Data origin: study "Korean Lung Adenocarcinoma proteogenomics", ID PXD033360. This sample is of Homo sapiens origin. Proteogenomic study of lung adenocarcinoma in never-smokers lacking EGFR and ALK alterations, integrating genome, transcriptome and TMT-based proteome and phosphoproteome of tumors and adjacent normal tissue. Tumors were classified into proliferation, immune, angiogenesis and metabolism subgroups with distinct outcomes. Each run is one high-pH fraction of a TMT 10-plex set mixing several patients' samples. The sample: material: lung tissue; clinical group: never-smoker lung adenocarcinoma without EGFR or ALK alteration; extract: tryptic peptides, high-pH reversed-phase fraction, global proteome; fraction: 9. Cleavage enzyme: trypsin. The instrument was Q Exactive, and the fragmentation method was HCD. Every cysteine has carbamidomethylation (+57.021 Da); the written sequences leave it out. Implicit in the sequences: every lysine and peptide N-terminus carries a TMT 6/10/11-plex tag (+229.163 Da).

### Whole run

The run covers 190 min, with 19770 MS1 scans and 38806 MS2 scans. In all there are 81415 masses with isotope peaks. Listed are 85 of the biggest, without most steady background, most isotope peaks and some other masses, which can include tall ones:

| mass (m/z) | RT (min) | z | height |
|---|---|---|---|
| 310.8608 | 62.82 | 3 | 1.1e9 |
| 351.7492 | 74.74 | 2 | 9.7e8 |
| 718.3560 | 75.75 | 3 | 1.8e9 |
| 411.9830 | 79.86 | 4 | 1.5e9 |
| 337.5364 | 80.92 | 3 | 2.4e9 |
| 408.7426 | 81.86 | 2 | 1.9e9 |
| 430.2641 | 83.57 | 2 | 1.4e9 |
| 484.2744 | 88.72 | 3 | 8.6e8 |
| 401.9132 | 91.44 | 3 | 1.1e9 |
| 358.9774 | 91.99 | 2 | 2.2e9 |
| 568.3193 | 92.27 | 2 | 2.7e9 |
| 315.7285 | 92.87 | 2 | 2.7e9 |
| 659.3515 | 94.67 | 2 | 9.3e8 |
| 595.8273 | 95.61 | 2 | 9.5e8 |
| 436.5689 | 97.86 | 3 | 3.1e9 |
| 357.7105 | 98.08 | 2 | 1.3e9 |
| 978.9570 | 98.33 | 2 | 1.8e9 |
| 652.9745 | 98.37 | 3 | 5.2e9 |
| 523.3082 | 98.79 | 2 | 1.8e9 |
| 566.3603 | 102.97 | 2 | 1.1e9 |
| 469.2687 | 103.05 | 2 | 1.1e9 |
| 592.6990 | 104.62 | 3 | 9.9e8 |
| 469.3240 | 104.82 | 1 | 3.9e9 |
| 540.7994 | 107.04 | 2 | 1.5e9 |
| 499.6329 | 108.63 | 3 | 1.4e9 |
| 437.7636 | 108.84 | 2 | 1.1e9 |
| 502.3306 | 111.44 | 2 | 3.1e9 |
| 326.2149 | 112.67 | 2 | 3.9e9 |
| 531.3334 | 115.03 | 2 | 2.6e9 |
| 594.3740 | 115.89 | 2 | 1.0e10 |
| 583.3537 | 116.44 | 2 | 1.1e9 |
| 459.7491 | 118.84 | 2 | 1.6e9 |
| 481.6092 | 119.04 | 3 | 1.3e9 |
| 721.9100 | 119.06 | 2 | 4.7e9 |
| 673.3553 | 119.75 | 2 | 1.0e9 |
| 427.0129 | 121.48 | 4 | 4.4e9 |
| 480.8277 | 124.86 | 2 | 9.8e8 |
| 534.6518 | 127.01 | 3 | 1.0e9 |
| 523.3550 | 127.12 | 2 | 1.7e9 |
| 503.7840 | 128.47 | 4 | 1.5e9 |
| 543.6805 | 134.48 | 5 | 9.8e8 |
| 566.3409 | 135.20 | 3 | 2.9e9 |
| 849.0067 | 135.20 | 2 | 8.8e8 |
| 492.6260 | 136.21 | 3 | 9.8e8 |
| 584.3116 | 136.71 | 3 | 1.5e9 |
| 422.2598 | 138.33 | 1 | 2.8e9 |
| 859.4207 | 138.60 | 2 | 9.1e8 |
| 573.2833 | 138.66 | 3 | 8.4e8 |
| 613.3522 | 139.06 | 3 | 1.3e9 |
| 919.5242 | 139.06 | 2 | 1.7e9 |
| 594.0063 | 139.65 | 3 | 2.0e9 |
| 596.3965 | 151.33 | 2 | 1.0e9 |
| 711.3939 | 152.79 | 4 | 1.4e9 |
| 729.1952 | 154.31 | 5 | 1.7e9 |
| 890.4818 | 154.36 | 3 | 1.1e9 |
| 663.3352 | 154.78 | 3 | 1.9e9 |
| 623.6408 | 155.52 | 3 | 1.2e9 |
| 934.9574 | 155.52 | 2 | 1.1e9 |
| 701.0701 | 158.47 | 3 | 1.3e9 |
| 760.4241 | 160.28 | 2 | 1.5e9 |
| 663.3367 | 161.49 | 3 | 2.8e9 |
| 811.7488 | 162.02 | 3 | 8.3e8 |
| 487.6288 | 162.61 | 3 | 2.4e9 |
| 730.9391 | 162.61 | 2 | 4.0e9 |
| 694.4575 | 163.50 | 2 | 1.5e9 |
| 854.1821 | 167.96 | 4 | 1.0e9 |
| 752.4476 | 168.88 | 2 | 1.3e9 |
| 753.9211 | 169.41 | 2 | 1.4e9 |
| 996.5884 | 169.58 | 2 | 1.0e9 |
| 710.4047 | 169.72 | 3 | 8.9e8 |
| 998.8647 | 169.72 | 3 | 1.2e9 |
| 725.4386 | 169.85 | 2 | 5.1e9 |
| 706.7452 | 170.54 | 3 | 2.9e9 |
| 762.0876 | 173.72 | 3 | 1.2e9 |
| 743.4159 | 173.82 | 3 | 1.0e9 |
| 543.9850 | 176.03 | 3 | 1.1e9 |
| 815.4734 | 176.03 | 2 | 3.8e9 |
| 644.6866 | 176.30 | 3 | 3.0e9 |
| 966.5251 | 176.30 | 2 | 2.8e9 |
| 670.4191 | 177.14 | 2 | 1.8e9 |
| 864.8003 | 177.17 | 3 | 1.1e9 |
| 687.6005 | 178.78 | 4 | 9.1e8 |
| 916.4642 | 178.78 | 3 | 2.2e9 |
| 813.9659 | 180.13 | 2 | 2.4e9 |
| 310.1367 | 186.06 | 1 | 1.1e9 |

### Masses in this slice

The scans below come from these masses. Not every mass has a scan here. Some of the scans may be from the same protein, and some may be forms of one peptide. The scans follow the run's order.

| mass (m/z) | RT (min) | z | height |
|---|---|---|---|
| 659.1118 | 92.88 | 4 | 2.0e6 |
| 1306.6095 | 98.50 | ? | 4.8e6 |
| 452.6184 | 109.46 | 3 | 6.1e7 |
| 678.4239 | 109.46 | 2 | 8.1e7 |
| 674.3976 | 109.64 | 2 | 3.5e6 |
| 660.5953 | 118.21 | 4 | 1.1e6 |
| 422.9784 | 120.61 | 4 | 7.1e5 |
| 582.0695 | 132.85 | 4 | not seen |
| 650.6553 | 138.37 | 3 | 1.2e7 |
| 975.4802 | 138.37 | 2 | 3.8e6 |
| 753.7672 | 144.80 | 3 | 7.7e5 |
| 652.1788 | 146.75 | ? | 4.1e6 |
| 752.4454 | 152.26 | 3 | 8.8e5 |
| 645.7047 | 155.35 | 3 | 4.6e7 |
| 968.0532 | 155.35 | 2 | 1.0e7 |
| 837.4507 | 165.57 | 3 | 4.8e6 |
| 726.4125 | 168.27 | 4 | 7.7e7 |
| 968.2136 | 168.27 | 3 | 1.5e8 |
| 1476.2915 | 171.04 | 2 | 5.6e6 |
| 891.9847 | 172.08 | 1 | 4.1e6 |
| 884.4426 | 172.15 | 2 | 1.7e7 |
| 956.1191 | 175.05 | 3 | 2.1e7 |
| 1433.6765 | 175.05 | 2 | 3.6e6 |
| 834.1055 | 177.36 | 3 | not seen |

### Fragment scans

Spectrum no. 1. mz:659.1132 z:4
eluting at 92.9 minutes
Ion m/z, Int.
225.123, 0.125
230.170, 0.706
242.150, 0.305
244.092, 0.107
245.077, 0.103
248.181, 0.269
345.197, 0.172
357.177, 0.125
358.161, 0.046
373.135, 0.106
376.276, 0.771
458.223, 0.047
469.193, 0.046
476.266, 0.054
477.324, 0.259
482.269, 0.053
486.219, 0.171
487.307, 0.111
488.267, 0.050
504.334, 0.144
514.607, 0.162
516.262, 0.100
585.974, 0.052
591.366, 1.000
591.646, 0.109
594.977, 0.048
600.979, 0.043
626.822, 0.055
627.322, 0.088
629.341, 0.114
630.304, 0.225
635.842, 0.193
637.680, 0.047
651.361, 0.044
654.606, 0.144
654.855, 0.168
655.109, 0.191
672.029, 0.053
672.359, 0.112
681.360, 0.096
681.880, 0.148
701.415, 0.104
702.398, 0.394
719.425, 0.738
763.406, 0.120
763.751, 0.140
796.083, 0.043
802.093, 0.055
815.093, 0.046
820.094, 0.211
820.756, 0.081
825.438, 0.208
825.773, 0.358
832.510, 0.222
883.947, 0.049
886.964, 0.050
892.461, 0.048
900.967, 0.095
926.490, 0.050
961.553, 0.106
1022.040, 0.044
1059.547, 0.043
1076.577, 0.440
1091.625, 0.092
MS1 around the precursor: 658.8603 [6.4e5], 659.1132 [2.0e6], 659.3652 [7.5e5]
Ion assignments: 230.170 intact tag, 242.150 internal LQ, 345.197 b1+, 376.276 y1+, 476.266 b9+++, 487.307 y2-NH3+, 488.267 a3+, 504.334 y2+, 514.607 b10+++, 516.262 b3+, 591.366 y3+, 600.979 b13+++, 630.304 b4+, 635.842 b8++, 654.606 parent-NH3++++, 654.855 parent-NH3++++ isotope, 655.109 parent-NH3++++ 2nd isotope, 681.360 b15+++, 681.880 y10++, 701.415 y4-H2O+, 702.398 y4-NH3+, 719.425 y4+, 832.510 y5+, 892.461 b13-NH3++, 900.967 b13++, 1091.625 y8+
Putative peptide: DGNNPAKN(+0.98)RDASTLQSQK at M+1
Est. probability: 90%
Source protein: High mobility group nucleosome-binding domain-containing protein 4 (HMGN4, O00479)

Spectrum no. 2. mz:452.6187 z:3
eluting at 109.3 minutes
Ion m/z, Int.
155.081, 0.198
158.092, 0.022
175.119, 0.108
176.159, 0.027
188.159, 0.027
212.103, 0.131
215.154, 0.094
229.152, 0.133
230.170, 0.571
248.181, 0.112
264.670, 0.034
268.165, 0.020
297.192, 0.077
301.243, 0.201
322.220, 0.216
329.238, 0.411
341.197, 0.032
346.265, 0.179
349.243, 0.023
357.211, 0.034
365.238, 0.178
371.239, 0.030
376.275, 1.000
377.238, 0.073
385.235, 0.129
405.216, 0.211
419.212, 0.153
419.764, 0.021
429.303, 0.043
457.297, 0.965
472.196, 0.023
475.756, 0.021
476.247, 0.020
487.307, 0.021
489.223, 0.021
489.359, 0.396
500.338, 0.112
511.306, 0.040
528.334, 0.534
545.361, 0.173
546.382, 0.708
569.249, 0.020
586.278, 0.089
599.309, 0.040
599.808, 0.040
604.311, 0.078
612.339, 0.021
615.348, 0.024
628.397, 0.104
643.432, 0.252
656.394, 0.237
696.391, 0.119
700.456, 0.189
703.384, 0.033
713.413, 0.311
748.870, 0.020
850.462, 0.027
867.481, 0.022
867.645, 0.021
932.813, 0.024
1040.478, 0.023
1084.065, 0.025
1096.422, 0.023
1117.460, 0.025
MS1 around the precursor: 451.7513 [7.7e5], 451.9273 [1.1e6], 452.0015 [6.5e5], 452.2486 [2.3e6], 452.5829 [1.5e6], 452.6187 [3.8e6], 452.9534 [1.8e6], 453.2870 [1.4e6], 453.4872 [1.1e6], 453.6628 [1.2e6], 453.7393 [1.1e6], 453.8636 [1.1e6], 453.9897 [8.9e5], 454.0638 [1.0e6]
Ion assignments: 155.081 internal GP, 212.103 internal GPG, 230.170 intact tag, 268.165 internal PGL, 301.243 a1+, 322.220 y4++, 329.238 b1+, 376.275 y1+, 429.303 a2+, 457.297 b2+, 489.359 y2+, 500.338 a3+, 511.306 b3-NH3+, 528.334 b3+, 546.382 y3+, 628.397 a4+, 643.432 y4+, 656.394 b4+, 696.391 b5-NH3+, 700.456 y5+, 713.413 b5+, 850.462 b7-NH3+, 867.481 b7+
Putative peptide: VQAQGPGLK
Est. probability: 99%
Source protein: Filamin-B (FLNB, O75369)

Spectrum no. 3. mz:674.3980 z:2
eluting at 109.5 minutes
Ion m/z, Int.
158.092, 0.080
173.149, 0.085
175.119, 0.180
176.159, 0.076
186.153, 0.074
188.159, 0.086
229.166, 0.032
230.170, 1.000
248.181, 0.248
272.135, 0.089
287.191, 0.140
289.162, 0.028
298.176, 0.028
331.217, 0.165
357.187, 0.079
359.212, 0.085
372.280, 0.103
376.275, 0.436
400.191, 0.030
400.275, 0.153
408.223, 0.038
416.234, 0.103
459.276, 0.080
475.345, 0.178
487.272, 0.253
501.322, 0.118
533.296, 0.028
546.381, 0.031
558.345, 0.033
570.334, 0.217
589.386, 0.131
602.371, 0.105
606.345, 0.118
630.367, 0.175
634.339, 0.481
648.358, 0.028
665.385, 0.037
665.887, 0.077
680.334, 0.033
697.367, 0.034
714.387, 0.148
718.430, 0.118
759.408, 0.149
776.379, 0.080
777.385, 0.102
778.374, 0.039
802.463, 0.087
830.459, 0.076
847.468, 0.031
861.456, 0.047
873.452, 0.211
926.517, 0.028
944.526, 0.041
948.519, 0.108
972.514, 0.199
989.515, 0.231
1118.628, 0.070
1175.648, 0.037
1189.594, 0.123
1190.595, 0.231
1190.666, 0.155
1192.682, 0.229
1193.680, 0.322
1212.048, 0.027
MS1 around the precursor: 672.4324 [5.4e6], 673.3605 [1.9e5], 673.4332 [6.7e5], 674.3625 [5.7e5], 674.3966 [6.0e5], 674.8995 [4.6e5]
Ion assignments: 230.170 intact tag, 287.191 b1+, 372.280 a2+, 376.275 y1+, 400.275 b2+, 475.345 y2+, 501.322 b3+, 589.386 y3+, 602.371 a4+, 630.367 b4+, 665.385 parent-H2O++, 665.887 parent-NH3++, 718.430 y4+, 759.408 b5+, 847.468 y5+, 873.452 b6+, 944.526 a7+, 948.519 y6+, 972.514 b7+
Putative peptide: GLTEENVK
Est. probability: 99%
Source protein: Phosphatidylinositol 3,4,5-trisphosphate-dependent Rac exchanger 1 protein (PREX1, Q8TCU6)
Likely co-fragmented peptide: EGAFPVTQNR (2+), giving 175.119 y1+, 289.162 y2+, 416.234 b2+, 487.272 b3+, 634.339 b4+, 714.387 y6+, 830.459 b6+, 861.456 y7+, 989.515 y9+

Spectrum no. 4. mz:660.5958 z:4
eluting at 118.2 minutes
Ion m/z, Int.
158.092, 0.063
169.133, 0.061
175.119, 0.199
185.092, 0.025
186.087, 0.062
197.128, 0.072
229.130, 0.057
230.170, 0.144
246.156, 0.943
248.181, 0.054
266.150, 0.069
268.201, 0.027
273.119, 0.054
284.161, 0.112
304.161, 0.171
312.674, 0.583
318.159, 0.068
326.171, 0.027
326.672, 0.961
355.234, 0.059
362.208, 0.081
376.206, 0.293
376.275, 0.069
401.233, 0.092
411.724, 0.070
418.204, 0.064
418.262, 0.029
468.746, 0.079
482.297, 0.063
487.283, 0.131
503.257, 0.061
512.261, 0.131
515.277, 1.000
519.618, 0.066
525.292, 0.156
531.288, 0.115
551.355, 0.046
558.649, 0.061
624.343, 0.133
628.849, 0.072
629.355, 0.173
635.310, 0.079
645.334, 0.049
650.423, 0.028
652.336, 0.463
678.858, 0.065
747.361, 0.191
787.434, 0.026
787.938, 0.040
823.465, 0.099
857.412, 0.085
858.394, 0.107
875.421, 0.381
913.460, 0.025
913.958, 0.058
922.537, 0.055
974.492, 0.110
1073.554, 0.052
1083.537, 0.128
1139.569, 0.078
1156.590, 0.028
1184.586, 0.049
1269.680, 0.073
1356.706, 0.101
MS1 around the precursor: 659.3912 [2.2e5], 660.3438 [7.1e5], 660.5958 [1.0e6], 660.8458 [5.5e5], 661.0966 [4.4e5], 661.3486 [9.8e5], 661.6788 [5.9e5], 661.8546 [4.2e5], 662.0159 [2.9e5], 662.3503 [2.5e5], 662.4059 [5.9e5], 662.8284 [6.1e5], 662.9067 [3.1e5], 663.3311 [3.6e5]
Ion assignments: 158.092 y1-NH3+, 169.133 internal PV-CO, 175.119 y1+, 185.092 internal SP, 186.087 internal AN, 197.128 internal PV, 229.130 y2-NH3+, 230.170 intact tag, 246.156 y2+, 266.150 y5++, 273.119 internal ANS, 284.161 internal SPV, 318.159 b4-NH3++, 326.672 b4++, 376.206 b5++, 401.233 b2+, 411.724 b6++, 418.204 y4+, 468.746 b7++, 487.283 a3+, 503.257 b8-H2O++, 512.261 b8++, 515.277 b3+, 531.288 y5+, 624.343 a4+, 635.310 b4-NH3+, 652.336 b4+, 747.361 y7+, 857.412 y8-H2O+, 858.394 y8-NH3+, 875.421 y8+, 974.492 y9+, 1073.554 y10+, 1139.569 y22-H2O++, 1156.590 y11-CH4SO+, 1269.680 y12-CH4SO+, 1356.706 y13-CH4SO+
Putative peptide: NGNHVANSPVSIM(+15.99)VVQSEIGDAR
Est. probability: 90%
Source protein: Filamin-B (FLNB, O75369)

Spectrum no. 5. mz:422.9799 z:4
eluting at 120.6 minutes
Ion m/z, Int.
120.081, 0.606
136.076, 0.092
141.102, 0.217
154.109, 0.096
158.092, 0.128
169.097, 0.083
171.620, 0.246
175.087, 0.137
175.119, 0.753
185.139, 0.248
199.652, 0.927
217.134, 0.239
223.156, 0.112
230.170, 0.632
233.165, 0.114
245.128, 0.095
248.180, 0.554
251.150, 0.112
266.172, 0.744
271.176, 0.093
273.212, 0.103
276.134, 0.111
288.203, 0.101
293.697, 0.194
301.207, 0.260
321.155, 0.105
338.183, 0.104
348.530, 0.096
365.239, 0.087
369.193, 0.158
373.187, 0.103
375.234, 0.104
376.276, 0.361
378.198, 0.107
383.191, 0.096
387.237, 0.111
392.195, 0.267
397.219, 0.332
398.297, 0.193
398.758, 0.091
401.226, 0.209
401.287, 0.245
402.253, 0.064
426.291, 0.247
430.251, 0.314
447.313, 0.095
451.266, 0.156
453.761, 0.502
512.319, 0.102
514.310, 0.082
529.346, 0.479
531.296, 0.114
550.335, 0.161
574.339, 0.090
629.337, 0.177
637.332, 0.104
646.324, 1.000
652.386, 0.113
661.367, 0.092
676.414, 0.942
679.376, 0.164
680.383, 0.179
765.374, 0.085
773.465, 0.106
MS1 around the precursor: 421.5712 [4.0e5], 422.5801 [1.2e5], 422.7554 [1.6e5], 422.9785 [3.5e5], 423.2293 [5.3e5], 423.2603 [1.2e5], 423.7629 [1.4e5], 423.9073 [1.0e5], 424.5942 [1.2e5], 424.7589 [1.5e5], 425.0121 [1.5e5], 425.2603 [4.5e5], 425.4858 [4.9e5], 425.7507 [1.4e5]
Ion assignments: 120.081 Imm-F, 158.092 y1-NH3+, 175.119 y1+, 230.170 intact tag, 266.172 y4++, 273.212 a1+, 301.207 b1+, 348.530 y8+++, 383.191 b5-H2O++, 392.195 b5++, 397.219 y6++, 401.226 y3-NH3+, 402.253 a2+, 430.251 b2+, 453.761 y7++, 514.310 y4-NH3+, 531.296 b3+, 629.337 y5-NH3+, 646.324 b4+, 765.374 b5-H2O+
Putative peptide: AETDHLFDLSRR
Est. probability: 99%
Source protein: DNA methyltransferase 1-associated protein 1 (DMAP1, Q9NPF5)

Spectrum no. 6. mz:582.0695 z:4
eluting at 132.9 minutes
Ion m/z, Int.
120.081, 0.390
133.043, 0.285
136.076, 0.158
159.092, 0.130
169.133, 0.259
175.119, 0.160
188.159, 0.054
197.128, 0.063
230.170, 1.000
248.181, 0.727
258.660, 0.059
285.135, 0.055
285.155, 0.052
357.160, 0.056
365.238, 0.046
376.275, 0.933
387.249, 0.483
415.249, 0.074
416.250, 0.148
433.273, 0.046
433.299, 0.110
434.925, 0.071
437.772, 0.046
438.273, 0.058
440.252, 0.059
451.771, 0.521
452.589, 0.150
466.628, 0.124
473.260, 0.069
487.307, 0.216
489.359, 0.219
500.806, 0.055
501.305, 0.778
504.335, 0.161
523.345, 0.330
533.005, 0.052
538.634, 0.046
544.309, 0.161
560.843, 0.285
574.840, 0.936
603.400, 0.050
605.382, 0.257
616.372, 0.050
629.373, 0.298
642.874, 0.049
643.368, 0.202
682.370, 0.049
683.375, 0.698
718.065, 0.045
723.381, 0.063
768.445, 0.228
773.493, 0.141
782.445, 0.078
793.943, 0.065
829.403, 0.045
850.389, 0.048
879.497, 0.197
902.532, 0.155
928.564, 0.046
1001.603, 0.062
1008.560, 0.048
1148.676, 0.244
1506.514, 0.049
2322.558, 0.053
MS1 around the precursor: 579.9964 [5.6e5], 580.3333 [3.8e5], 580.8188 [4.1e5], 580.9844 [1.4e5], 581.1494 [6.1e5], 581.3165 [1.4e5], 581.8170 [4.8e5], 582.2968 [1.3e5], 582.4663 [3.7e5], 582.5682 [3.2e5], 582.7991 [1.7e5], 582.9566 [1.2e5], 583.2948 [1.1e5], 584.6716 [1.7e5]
Ion assignments: 120.081 Imm-F, 133.043 Imm-C(cam), 169.133 internal PV-CO, 197.128 internal PV, 230.170 intact tag, 285.135 internal FH, 357.160 internal CPV, 376.275 y1+, 387.249 b3++, 440.252 y5++, 451.771 b4++, 501.305 b5++, 523.345 y2+, 574.840 b6++, 643.368 b7++, 683.375 y3+, 723.381 b8++, 773.493 b3+, 782.445 y4+, 879.497 y5+, 902.532 b4+, 1001.603 b5+, 1148.676 b6+
Putative peptide: KADEVFHCPVCFK at M+1
Est. probability: 99%
Source protein: Ras-responsive element-binding protein 1 (RREB1, Q92766)

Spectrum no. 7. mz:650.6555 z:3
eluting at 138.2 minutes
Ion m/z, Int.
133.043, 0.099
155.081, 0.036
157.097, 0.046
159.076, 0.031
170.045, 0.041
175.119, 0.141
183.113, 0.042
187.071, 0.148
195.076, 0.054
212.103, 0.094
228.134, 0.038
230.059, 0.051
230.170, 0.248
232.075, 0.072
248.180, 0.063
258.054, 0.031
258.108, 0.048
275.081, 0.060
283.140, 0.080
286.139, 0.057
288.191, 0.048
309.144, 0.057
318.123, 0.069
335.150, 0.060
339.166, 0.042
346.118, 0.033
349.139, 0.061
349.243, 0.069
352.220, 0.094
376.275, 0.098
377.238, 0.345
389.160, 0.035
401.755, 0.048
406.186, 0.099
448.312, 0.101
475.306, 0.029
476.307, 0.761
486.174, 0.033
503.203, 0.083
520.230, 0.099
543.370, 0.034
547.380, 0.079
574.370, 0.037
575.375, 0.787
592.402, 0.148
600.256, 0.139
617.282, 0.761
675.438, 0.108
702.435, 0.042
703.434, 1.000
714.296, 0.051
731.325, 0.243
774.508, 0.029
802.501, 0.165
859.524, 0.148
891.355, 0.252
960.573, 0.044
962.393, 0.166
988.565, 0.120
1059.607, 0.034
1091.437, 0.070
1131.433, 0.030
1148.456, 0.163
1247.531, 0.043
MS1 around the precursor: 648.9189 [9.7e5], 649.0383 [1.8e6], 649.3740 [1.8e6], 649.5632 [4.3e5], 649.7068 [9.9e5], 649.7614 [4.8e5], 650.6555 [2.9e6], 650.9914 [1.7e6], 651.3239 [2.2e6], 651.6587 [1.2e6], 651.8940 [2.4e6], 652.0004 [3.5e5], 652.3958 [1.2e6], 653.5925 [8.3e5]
Ion assignments: 133.043 Imm-C(cam), 157.097 internal VG, 159.076 internal GE-CO, 175.119 y1+, 187.071 internal GE, 212.103 internal NP, 228.134 internal VQ, 230.170 intact tag, 232.075 internal AC, 258.108 internal GEA, 275.081 internal CN, 283.140 internal PNA, 286.139 internal VGE, 309.144 y5++, 318.123 y2-NH3+, 335.150 y2+, 346.118 internal ACN, 349.243 a1+, 377.238 b1+, 389.160 y3-NH3+, 406.186 y3+, 448.312 a2+, 476.307 b2+, 486.174 internal CNPN, 503.203 y4-NH3+, 520.230 y4+, 547.380 a3+, 575.375 b3+, 600.256 y5-NH3+, 617.282 y5+, 675.438 a4+, 703.434 b4+, 714.296 y6-NH3+, 731.325 y6+, 774.508 a5+, 802.501 b5+, 859.524 b6+, 891.355 y7+, 960.573 a7+, 962.393 y8+, 988.565 b7+, 1059.607 b8+, 1091.437 y9+, 1131.433 y10-NH3+, 1148.456 y10+, 1247.531 y11+
Putative peptide: FVVQVGEACNPNACR
Est. probability: 99%
Source protein: Filamin-B (FLNB, O75369)

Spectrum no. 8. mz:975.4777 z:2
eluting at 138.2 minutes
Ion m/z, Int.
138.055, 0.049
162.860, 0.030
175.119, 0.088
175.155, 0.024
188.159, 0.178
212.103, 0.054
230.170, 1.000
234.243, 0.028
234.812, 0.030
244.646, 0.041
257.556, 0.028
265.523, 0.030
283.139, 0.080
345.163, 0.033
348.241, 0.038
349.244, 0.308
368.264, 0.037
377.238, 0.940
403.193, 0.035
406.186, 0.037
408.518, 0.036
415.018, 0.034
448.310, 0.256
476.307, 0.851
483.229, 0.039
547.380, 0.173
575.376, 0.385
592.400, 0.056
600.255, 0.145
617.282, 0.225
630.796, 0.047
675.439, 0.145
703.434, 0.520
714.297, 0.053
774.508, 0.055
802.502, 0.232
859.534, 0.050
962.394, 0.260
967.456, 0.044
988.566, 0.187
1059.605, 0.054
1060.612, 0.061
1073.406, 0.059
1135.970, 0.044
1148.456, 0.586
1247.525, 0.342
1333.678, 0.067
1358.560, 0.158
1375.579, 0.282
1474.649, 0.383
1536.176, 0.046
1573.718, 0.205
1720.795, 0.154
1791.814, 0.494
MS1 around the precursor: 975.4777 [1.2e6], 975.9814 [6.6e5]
The same neutral mass as scan 7, in a different charge state and at about the same time. Shared peaks include that scan's b7+, b8+, y1+, y3+, y5+, y8+, y10+ and y11+.
Ion assignments: 175.119 y1+, 212.103 internal NP, 230.170 intact tag, 283.139 internal PNA, 349.244 a1+, 377.238 b1+, 406.186 y3+, 448.310 a2+, 476.307 b2+, 547.380 a3+, 575.376 b3+, 600.255 y5-NH3+, 617.282 y5+, 675.439 a4+, 703.434 b4+, 714.297 y6-NH3+, 774.508 a5+, 802.502 b5+, 962.394 y8+, 988.566 b7+, 1059.605 b8+, 1060.612 b8+ isotope, 1148.456 y10+, 1247.525 y11+, 1333.678 b10+, 1358.560 y12-NH3+, 1375.579 y12+, 1474.649 y13+, 1573.718 y14+
Putative peptide: FVVQVGEACNPNACR
Est. probability: 99%
Source protein: Filamin-B (FLNB, O75369)

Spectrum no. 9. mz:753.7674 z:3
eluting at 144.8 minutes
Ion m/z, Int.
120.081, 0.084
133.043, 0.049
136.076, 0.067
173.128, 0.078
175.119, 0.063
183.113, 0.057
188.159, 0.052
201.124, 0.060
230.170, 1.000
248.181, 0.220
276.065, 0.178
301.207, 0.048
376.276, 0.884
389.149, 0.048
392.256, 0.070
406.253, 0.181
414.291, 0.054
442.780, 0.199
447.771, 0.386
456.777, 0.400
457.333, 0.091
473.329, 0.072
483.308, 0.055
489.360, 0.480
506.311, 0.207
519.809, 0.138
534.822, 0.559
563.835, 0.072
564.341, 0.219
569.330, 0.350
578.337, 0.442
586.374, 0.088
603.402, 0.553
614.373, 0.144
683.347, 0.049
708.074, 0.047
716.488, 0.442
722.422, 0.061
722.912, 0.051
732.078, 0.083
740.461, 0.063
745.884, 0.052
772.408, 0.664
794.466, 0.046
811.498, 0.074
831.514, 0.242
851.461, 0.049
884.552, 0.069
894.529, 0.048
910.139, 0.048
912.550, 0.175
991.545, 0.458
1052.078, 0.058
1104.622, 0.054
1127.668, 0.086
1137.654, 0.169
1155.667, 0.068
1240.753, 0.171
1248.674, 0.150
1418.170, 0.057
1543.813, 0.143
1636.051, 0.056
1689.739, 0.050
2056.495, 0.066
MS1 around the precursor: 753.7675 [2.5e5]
Ion assignments: 133.043 Imm-C(cam), 173.128 internal TV-CO, 183.113 internal TV-H2O, 201.124 internal TV, 230.170 intact tag, 276.065 internal CD, 376.276 y1+, 389.149 internal ICD, 406.253 b6++, 447.771 b7-H2O++, 456.777 b7++, 489.360 y2+, 506.311 b8++, 534.822 b9++, 569.330 b10-H2O++, 578.337 b10++, 586.374 y3-NH3+, 603.402 y3+, 716.488 y4+, 740.461 b5+, 772.408 b13++, 794.466 b6-NH3+, 811.498 b6+, 831.514 y5+, 884.552 a7+, 894.529 b7-H2O+, 912.550 b7+, 991.545 y6+, 1104.622 y7+, 1127.668 a10+, 1137.654 b10-H2O+, 1155.667 b10+, 1248.674 y9+, 1543.813 b13+
Putative peptide: RAPSVATVGSICDLNLK
Est. probability: 99%
Source protein: Filamin-B (FLNB, O75369)

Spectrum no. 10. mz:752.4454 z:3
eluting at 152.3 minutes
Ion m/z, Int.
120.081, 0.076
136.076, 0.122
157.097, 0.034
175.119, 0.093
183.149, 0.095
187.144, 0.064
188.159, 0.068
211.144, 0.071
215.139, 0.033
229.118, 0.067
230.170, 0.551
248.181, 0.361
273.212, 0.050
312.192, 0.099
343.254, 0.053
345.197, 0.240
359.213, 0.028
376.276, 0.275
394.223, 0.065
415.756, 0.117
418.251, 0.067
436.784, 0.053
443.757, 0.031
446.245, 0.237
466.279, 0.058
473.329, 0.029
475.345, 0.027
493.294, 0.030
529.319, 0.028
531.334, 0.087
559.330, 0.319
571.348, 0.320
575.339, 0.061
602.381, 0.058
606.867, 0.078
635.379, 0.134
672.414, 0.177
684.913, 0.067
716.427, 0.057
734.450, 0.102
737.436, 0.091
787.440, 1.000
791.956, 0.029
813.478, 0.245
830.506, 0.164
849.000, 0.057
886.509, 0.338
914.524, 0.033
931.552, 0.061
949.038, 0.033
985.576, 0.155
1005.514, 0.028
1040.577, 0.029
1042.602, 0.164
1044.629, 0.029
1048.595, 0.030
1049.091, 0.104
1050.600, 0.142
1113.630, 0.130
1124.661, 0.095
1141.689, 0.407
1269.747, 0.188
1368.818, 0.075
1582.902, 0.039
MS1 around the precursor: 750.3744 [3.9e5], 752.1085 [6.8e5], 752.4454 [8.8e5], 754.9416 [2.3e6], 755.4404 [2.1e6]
Ion assignments: 157.097 internal VG, 183.149 internal PL-CO, 187.144 internal TI-CO, 211.144 internal PL, 215.139 internal TI, 229.118 internal ID, 230.170 intact tag, 312.192 internal PLT, 345.197 b1+, 376.276 y1+, 415.756 y5++, 418.251 a2+, 446.245 b2+, 466.279 y6++, 531.334 a3+, 559.330 b3+, 571.348 y8++, 602.381 y3-NH3+, 606.867 y9++, 635.379 y10++, 672.414 b4+, 684.913 y11++, 716.427 y4-NH3+, 734.450 y12++, 787.440 b5+, 791.956 y13++, 813.478 y5-NH3+, 830.506 y5+, 886.509 b6+, 914.524 y6-NH3+, 931.552 y6+, 985.576 b7+, 1042.602 b8+, 1044.629 y7+, 1113.630 b9+, 1124.661 y8-NH3+, 1141.689 y8+, 1269.747 y10+, 1368.818 y11+, 1582.902 y13+
Putative peptide: DTIIDVVGAPLTPNSRK at M+1
Est. probability: 99%
Source protein: DNA methyltransferase 1-associated protein 1 (DMAP1, Q9NPF5)

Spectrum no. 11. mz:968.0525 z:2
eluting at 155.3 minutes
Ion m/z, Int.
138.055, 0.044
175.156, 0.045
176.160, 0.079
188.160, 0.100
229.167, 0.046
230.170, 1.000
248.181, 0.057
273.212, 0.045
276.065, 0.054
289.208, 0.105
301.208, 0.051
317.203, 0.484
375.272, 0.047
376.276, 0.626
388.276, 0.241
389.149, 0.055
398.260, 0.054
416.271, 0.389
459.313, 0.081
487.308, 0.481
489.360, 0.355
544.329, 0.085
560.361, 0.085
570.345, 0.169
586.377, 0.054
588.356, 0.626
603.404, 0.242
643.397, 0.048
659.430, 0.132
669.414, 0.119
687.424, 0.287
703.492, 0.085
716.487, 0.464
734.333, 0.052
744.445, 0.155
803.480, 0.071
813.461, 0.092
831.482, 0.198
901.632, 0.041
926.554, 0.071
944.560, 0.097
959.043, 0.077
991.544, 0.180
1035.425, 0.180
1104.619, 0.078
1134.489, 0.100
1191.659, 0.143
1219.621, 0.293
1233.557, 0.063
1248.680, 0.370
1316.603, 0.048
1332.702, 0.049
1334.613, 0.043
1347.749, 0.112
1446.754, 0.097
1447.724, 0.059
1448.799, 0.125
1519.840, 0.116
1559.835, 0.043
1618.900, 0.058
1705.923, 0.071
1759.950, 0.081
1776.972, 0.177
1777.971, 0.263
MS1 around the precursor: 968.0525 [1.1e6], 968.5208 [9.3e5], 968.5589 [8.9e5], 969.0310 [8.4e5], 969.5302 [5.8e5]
Compared with scan 9, this peptide measures about 324.19 Da lighter. Recurring here: scan 9's y1+, y2+, y3+, y4+, y6+, y7+ and y9+. Moved by the same mass: scan 9's b5+ to 416.271 (b2+ here), b6+ to 487.308 (b3+ here), b7+ to 588.356 (b4+ here), b10+ to 831.482 (b7+ here), b13+ to 1219.621 (b10+ here).
Ion assignments: 230.170 intact tag, 276.065 internal CD, 289.208 a1+, 317.203 b1+, 376.276 y1+, 388.276 a2+, 389.149 internal ICD, 398.260 b2-H2O+, 416.271 b2+, 459.313 a3+, 487.308 b3+, 489.360 y2+, 560.361 a4+, 570.345 b4-H2O+, 586.377 y3-NH3+, 588.356 b4+, 603.404 y3+, 659.430 a5+, 669.414 b5-H2O+, 687.424 b5+, 716.487 y4+, 744.445 b6+, 803.480 a7+, 813.461 b7-H2O+, 831.482 b7+, 926.554 b8-H2O+, 944.560 b8+, 959.043 parent-H2O++, 991.544 y6+, 1104.619 y7+, 1191.659 y8+, 1219.621 b10+, 1248.680 y9+, 1332.702 b11+, 1347.749 y10+, 1446.754 b12+, 1448.799 y11+, 1519.840 y12+, 1559.835 b13+, 1618.900 y13+
Putative peptide: SVATVGSICDLNLK
Est. probability: 99%
Source protein: Filamin-B (FLNB, O75369)

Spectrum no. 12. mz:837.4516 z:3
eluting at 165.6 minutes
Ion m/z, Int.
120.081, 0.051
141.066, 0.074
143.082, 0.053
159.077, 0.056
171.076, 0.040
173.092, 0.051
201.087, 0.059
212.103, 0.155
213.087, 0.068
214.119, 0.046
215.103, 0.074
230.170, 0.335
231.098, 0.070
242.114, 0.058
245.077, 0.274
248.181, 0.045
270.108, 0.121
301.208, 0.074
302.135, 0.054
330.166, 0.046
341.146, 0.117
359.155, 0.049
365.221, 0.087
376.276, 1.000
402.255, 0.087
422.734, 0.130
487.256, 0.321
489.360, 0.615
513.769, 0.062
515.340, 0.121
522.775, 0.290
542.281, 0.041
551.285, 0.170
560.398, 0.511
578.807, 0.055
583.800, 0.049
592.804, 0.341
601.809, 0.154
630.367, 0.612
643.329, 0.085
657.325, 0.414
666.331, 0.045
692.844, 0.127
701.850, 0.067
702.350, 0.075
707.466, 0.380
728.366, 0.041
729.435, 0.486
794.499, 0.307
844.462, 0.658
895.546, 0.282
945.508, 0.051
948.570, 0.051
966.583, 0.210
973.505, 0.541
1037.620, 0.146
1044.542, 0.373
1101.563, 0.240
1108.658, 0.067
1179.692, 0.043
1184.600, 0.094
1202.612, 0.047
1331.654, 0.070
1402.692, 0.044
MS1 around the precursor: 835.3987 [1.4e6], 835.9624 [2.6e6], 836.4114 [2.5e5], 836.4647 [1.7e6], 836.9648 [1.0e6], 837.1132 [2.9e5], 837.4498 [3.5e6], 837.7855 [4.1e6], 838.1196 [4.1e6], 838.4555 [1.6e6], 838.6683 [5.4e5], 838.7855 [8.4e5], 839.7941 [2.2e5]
Ion assignments: 120.081 Imm-F, 141.066 internal GT-H2O, 143.082 internal AA, 159.077 internal GT, 173.092 internal AT, 201.087 internal EA, 213.087 internal TE-H2O, 214.119 internal AAA, 215.103 internal DV, 230.170 intact tag, 231.098 internal TE, 245.077 internal DE, 301.208 b1+, 302.135 internal TEA, 330.166 internal TLD, 359.155 internal EAGT, 376.276 y1+, 402.255 b2+, 489.360 y2+, 515.340 b3+, 560.398 y3+, 630.367 b4+, 707.466 y4+, 729.435 b5+, 794.499 y5+, 844.462 b6+, 895.546 y6+, 945.508 a7+, 948.570 y7-H2O+, 966.583 y7+, 973.505 b7+, 1037.620 y8+, 1044.542 b8+, 1101.563 b9+, 1108.658 y9+, 1179.692 y10+, 1184.600 b10-H2O+, 1202.612 b10+, 1331.654 b11+, 1402.692 b12+
Putative peptide: ATLDVDEAGTEAAAATSFAIK
Est. probability: 99%
Source protein: Kallistatin (SERPINA4, P29622)

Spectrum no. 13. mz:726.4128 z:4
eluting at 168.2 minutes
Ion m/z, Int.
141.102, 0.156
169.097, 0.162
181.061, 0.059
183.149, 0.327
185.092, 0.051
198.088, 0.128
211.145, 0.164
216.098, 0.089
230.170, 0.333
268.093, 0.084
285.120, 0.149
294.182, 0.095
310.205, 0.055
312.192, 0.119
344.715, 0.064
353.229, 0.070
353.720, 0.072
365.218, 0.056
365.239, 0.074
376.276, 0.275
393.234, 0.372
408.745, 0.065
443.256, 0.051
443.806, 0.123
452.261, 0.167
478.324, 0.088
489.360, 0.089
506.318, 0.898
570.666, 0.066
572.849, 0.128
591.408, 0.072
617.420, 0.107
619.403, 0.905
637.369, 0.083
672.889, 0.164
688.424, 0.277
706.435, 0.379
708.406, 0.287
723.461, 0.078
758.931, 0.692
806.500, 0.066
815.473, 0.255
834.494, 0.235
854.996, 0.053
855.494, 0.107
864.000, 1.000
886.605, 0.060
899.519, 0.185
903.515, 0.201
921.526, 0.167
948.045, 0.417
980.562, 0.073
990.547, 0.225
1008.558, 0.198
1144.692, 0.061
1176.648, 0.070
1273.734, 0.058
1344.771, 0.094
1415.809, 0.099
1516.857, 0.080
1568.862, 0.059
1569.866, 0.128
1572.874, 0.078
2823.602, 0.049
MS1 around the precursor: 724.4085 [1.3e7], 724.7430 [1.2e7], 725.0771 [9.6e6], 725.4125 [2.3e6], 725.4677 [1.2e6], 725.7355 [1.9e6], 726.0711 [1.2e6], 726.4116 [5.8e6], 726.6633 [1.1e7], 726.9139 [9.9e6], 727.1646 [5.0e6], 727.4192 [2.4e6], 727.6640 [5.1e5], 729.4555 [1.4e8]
Ion assignments: 141.102 internal PA-CO, 169.097 internal PA, 183.149 internal PL-CO, 185.092 internal SP, 198.088 internal SQ-H2O, 211.145 internal PL, 216.098 internal SQ, 230.170 intact tag, 294.182 internal PLT-H2O, 312.192 internal PLT, 365.239 a1+, 376.276 y1+, 393.234 b1+, 443.806 y5++, 478.324 a2+, 489.360 y2+, 506.318 b2+, 572.849 y7++, 591.408 a3+, 617.420 y3+, 619.403 b3+, 637.369 y8++, 672.889 y9++, 688.424 b4-H2O+, 706.435 b4+, 708.406 y10++, 758.931 y11++, 806.500 a5+, 815.473 y12++, 834.494 b5+, 854.996 y13-H2O++, 855.494 y13-NH3++, 864.000 y13++, 886.605 y5+, 899.519 y14++, 903.515 b6-H2O+, 921.526 b6+, 948.045 y15++, 980.562 a7+, 990.547 b7-H2O+, 1008.558 b7+, 1144.692 y7+, 1176.648 b9+, 1273.734 y8+, 1344.771 y9+, 1415.809 y10+, 1516.857 y11+
Putative peptide: YLLSQSSPAPLTAAEEELRQIK
Est. probability: 99%
Source protein: Twinfilin-1 (TWF1, Q12792)

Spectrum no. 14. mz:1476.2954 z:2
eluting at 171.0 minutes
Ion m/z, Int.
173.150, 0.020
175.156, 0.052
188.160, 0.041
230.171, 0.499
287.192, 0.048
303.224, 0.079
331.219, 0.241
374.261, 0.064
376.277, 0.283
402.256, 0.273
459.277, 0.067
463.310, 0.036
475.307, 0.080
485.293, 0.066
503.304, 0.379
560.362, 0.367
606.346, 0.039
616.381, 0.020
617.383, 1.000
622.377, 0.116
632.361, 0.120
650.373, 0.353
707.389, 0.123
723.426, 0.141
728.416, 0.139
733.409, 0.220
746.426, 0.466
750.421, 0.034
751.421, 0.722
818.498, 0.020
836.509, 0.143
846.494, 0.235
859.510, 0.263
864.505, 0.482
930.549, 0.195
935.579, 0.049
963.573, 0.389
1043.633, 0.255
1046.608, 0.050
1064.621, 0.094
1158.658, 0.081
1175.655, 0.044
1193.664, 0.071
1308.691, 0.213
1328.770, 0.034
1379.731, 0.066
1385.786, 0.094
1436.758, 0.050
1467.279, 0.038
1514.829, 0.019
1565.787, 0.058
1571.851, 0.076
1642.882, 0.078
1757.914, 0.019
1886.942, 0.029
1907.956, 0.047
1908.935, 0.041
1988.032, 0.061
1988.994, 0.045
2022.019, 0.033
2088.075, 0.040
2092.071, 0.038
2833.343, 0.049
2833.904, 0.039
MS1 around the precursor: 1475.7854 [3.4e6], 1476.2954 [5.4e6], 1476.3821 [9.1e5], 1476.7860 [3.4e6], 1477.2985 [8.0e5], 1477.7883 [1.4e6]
Ion assignments: 230.171 intact tag, 303.224 a1+, 331.219 b1+, 374.261 a2+, 376.277 y1+, 402.256 b2+, 463.310 y2+, 475.307 a3+, 485.293 b3-H2O+, 503.304 b3+, 560.362 y3+, 617.383 y4+, 622.377 a4+, 632.361 b4-H2O+, 650.373 b4+, 723.426 a5+, 728.416 y5-H2O+, 733.409 b5-H2O+, 746.426 y5+, 751.421 b5+, 836.509 a6+, 846.494 b6-H2O+, 859.510 y6+, 864.505 b6+, 930.549 y7+, 935.579 a7+, 963.573 b7+, 1043.633 y8+, 1046.608 b8-H2O+, 1064.621 b8+, 1158.658 y9+, 1175.655 b9-H2O+, 1193.664 b9+, 1308.691 b10+, 1328.770 y11+, 1379.731 b11+, 1385.786 y12+, 1436.758 b12+, 1467.279 parent-NH3++, 1514.829 y13+, 1565.787 b13+, 1571.851 y14+, 1642.882 y15+, 1757.914 y16+, 1907.956 b17+, 2092.071 b19+
Putative peptide: TATFTIVTEDAGEGGLDLAIEGPSK at M+1
Est. probability: 90%
Source protein: Filamin-B (FLNB, O75369)

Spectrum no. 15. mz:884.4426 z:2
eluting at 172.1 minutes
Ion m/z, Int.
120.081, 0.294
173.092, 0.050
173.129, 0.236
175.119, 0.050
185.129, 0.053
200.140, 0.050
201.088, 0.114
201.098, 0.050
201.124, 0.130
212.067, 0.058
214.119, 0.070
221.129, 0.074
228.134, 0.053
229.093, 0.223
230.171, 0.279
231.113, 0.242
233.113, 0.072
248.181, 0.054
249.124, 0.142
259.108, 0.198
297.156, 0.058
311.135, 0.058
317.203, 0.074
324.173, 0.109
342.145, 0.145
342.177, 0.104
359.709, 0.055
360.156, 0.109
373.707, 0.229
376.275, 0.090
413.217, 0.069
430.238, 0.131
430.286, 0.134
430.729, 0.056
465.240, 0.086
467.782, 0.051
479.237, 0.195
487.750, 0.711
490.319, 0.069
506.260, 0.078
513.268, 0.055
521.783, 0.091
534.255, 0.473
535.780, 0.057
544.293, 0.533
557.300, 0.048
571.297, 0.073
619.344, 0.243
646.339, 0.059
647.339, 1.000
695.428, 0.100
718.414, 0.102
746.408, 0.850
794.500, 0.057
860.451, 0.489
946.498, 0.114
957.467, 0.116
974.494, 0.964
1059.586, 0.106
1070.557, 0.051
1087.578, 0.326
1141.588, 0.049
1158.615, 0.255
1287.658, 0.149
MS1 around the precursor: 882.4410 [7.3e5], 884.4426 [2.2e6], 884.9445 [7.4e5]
Ion assignments: 120.081 Imm-F, 173.092 internal AE-CO, 173.129 internal TV-CO, 185.129 internal LA, 200.140 internal NL-CO, 201.088 internal AE, 201.098 internal NN-CO, 201.124 internal TV, 214.119 internal VN, 221.129 internal FT-CO, 228.134 internal NL, 229.093 internal NN, 230.171 intact tag, 231.113 internal FT-H2O, 233.113 y2+, 249.124 internal FT, 317.203 b1+, 342.177 internal NNL, 413.217 internal NNLA, 506.260 a3+, 534.255 b3+, 619.344 a4+, 647.339 b4+, 718.414 a5+, 746.408 b5+, 860.451 b6+, 946.498 a7+, 957.467 b7-NH3+, 974.494 b7+, 1059.586 a8+, 1070.557 b8-NH3+, 1087.578 b8+, 1141.588 b9-NH3+, 1158.615 b9+, 1287.658 b10+
Putative peptide: SGCIVNNLAEFTVD
Est. probability: 99%
Source protein: Filamin-B (FLNB, O75369)

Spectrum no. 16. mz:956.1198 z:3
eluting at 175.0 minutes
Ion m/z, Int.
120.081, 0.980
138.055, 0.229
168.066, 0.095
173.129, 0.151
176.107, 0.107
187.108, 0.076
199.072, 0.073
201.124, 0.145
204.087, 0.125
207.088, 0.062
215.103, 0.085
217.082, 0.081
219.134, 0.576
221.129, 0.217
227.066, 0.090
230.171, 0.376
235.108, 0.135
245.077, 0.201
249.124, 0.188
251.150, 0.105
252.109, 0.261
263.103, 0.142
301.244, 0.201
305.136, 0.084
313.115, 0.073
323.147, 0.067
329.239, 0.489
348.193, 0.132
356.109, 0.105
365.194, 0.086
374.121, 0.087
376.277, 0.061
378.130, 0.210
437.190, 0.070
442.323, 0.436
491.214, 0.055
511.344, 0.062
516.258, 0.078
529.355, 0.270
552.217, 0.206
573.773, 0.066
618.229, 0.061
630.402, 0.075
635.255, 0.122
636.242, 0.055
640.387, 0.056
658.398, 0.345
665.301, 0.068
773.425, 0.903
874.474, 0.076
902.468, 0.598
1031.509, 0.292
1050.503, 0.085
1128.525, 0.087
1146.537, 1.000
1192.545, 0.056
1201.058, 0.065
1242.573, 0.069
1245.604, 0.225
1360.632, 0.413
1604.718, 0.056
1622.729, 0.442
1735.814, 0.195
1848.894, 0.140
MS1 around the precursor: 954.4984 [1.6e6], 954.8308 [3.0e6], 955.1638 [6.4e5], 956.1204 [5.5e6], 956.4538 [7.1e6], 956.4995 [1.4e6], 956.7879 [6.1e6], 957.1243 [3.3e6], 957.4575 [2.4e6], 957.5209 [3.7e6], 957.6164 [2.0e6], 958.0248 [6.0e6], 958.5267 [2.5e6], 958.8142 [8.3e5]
Ion assignments: 120.081 Imm-F, 187.108 internal DV-CO, 199.072 internal SE-H2O, 201.124 y2-H2O+, 215.103 internal DV, 217.082 internal SE, 219.134 y2+, 221.129 internal TF-CO, 227.066 internal ED-H2O, 230.171 intact tag, 235.108 internal DF-CO, 245.077 internal ED, 249.124 internal TF, 251.150 internal IH, 252.109 internal HN, 263.103 internal DF, 301.244 a1+, 323.147 internal HNA, 329.239 b1+, 348.193 y3-H2O+, 356.109 internal EDE-H2O, 365.194 internal IHN, 374.121 internal EDE, 378.130 internal DFD, 437.190 internal HNAN, 442.323 b2+, 491.214 internal DFDI, 511.344 b3-H2O+, 529.355 b3+, 630.402 a4+, 640.387 b4-H2O+, 658.398 b4+, 773.425 b5+, 874.474 a6+, 902.468 b6+, 1031.509 b7+, 1050.503 b16++, 1128.525 b8-H2O+, 1146.537 b8+, 1242.573 b20-NH3++, 1245.604 b9+, 1360.632 b10+, 1604.718 b12-H2O+, 1622.729 b12+, 1735.814 b13+, 1848.894 b14+
Putative peptide: VLSEDEEDVDFDIIHNANDTFTV
Est. probability: 99%
Source protein: Filamin-B (FLNB, O75369)

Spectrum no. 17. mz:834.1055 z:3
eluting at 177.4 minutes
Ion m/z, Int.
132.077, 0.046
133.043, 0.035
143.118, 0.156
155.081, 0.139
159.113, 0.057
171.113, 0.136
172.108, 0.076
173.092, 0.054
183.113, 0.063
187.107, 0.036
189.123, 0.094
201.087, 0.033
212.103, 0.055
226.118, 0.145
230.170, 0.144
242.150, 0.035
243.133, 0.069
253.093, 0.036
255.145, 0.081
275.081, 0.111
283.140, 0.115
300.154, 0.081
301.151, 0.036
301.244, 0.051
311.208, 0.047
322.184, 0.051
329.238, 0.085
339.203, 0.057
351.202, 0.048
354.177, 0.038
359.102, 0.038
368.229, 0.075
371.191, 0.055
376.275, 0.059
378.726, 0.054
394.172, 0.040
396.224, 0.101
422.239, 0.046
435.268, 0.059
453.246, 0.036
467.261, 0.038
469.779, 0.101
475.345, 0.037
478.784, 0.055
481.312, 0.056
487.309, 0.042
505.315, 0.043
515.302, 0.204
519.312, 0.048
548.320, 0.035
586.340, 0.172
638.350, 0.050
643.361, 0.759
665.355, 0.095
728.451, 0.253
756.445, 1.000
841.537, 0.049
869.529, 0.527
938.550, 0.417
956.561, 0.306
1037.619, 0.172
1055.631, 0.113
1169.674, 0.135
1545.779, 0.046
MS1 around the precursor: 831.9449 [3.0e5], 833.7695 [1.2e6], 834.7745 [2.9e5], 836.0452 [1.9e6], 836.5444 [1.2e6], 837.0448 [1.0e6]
Ion assignments: 133.043 Imm-C(cam), 155.081 internal GP, 159.113 internal SV-CO, 171.113 y2-H2O+, 173.092 internal EA-CO, 187.107 internal SV, 189.123 y2+, 201.087 internal EA, 212.103 internal GPG, 226.118 internal AGP, 230.170 intact tag, 242.150 internal AGL, 243.133 internal LE, 283.140 internal AGPG, 300.154 y3-H2O+, 301.244 a1+, 329.238 b1+, 339.203 internal PGAL, 371.191 internal EAGL, 396.224 internal PGALG, 487.309 a3+, 515.302 b3+, 586.340 b4+, 643.361 b5+, 728.451 a6+, 756.445 b6+, 841.537 a7+, 869.529 b7+, 938.550 b8-H2O+, 956.561 b8+, 1037.619 b9-H2O+, 1055.631 b9+
Putative peptide: VGEAGLLSVDCSEAGPGALGLEAV
Est. probability: 90%
Source protein: Filamin-B (FLNB, O75369)

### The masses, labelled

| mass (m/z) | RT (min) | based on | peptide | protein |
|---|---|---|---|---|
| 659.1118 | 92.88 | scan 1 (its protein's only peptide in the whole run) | DGNNPAKN(+0.98)RDASTLQSQK at M+1 | HMGN4 (rests on one peptide) |
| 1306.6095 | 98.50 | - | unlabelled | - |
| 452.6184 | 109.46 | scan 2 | VQAQGPGLK | FLNB |
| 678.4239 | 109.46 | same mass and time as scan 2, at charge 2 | VQAQGPGLK | FLNB |
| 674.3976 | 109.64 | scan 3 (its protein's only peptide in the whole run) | GLTEENVK | PREX1 (rests on one peptide) |
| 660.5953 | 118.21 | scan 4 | NGNHVANSPVSIM(+15.99)VVQSEIGDAR | FLNB |
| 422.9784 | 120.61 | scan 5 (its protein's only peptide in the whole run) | AETDHLFDLSRR | DMAP1 (rests on one peptide) |
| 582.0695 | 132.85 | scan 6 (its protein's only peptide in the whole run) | KADEVFHCPVCFK at M+1 | RREB1 (rests on one peptide) |
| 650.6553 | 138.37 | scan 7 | FVVQVGEACNPNACR | FLNB |
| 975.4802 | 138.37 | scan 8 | FVVQVGEACNPNACR | FLNB |
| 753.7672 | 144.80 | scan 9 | RAPSVATVGSICDLNLK | FLNB |
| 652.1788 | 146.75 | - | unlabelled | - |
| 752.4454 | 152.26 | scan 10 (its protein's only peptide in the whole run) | DTIIDVVGAPLTPNSRK at M+1 | DMAP1 (rests on one peptide) |
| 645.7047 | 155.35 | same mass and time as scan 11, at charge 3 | SVATVGSICDLNLK | FLNB |
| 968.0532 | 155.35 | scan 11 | SVATVGSICDLNLK | FLNB |
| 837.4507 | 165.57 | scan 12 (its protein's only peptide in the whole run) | ATLDVDEAGTEAAAATSFAIK | SERPINA4 (rests on one peptide) |
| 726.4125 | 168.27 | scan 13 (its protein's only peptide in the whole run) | YLLSQSSPAPLTAAEEELRQIK | TWF1 (rests on one peptide) |
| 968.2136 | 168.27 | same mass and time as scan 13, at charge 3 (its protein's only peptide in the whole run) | YLLSQSSPAPLTAAEEELRQIK | TWF1 (rests on one peptide) |
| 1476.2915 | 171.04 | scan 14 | TATFTIVTEDAGEGGLDLAIEGPSK at M+1 | FLNB |
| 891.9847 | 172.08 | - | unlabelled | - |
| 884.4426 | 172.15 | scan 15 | SGCIVNNLAEFTVD | FLNB |
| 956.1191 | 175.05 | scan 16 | VLSEDEEDVDFDIIHNANDTFTV | FLNB |
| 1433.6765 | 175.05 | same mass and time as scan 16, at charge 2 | VLSEDEEDVDFDIIHNANDTFTV | FLNB |
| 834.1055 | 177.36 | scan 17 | VGEAGLLSVDCSEAGPGALGLEAV | FLNB |

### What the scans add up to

- Scans 2, 4, 7, 8, 9, 11, 14, 15, 16 and 17: 9 peptides of Filamin-B (FLNB, O75369). These scans cover residues 442-456, 658-671, 787-809, 1148-1171, 1331-1339, 1839-1863, 1981-2003 and 2104-2120 of its 2602 residues.
- Scans 5 and 10: 2 peptides of DNA methyltransferase 1-associated protein 1 (DMAP1, Q9NPF5). These scans cover residues 155-166 and 434-450 of its 467 residues.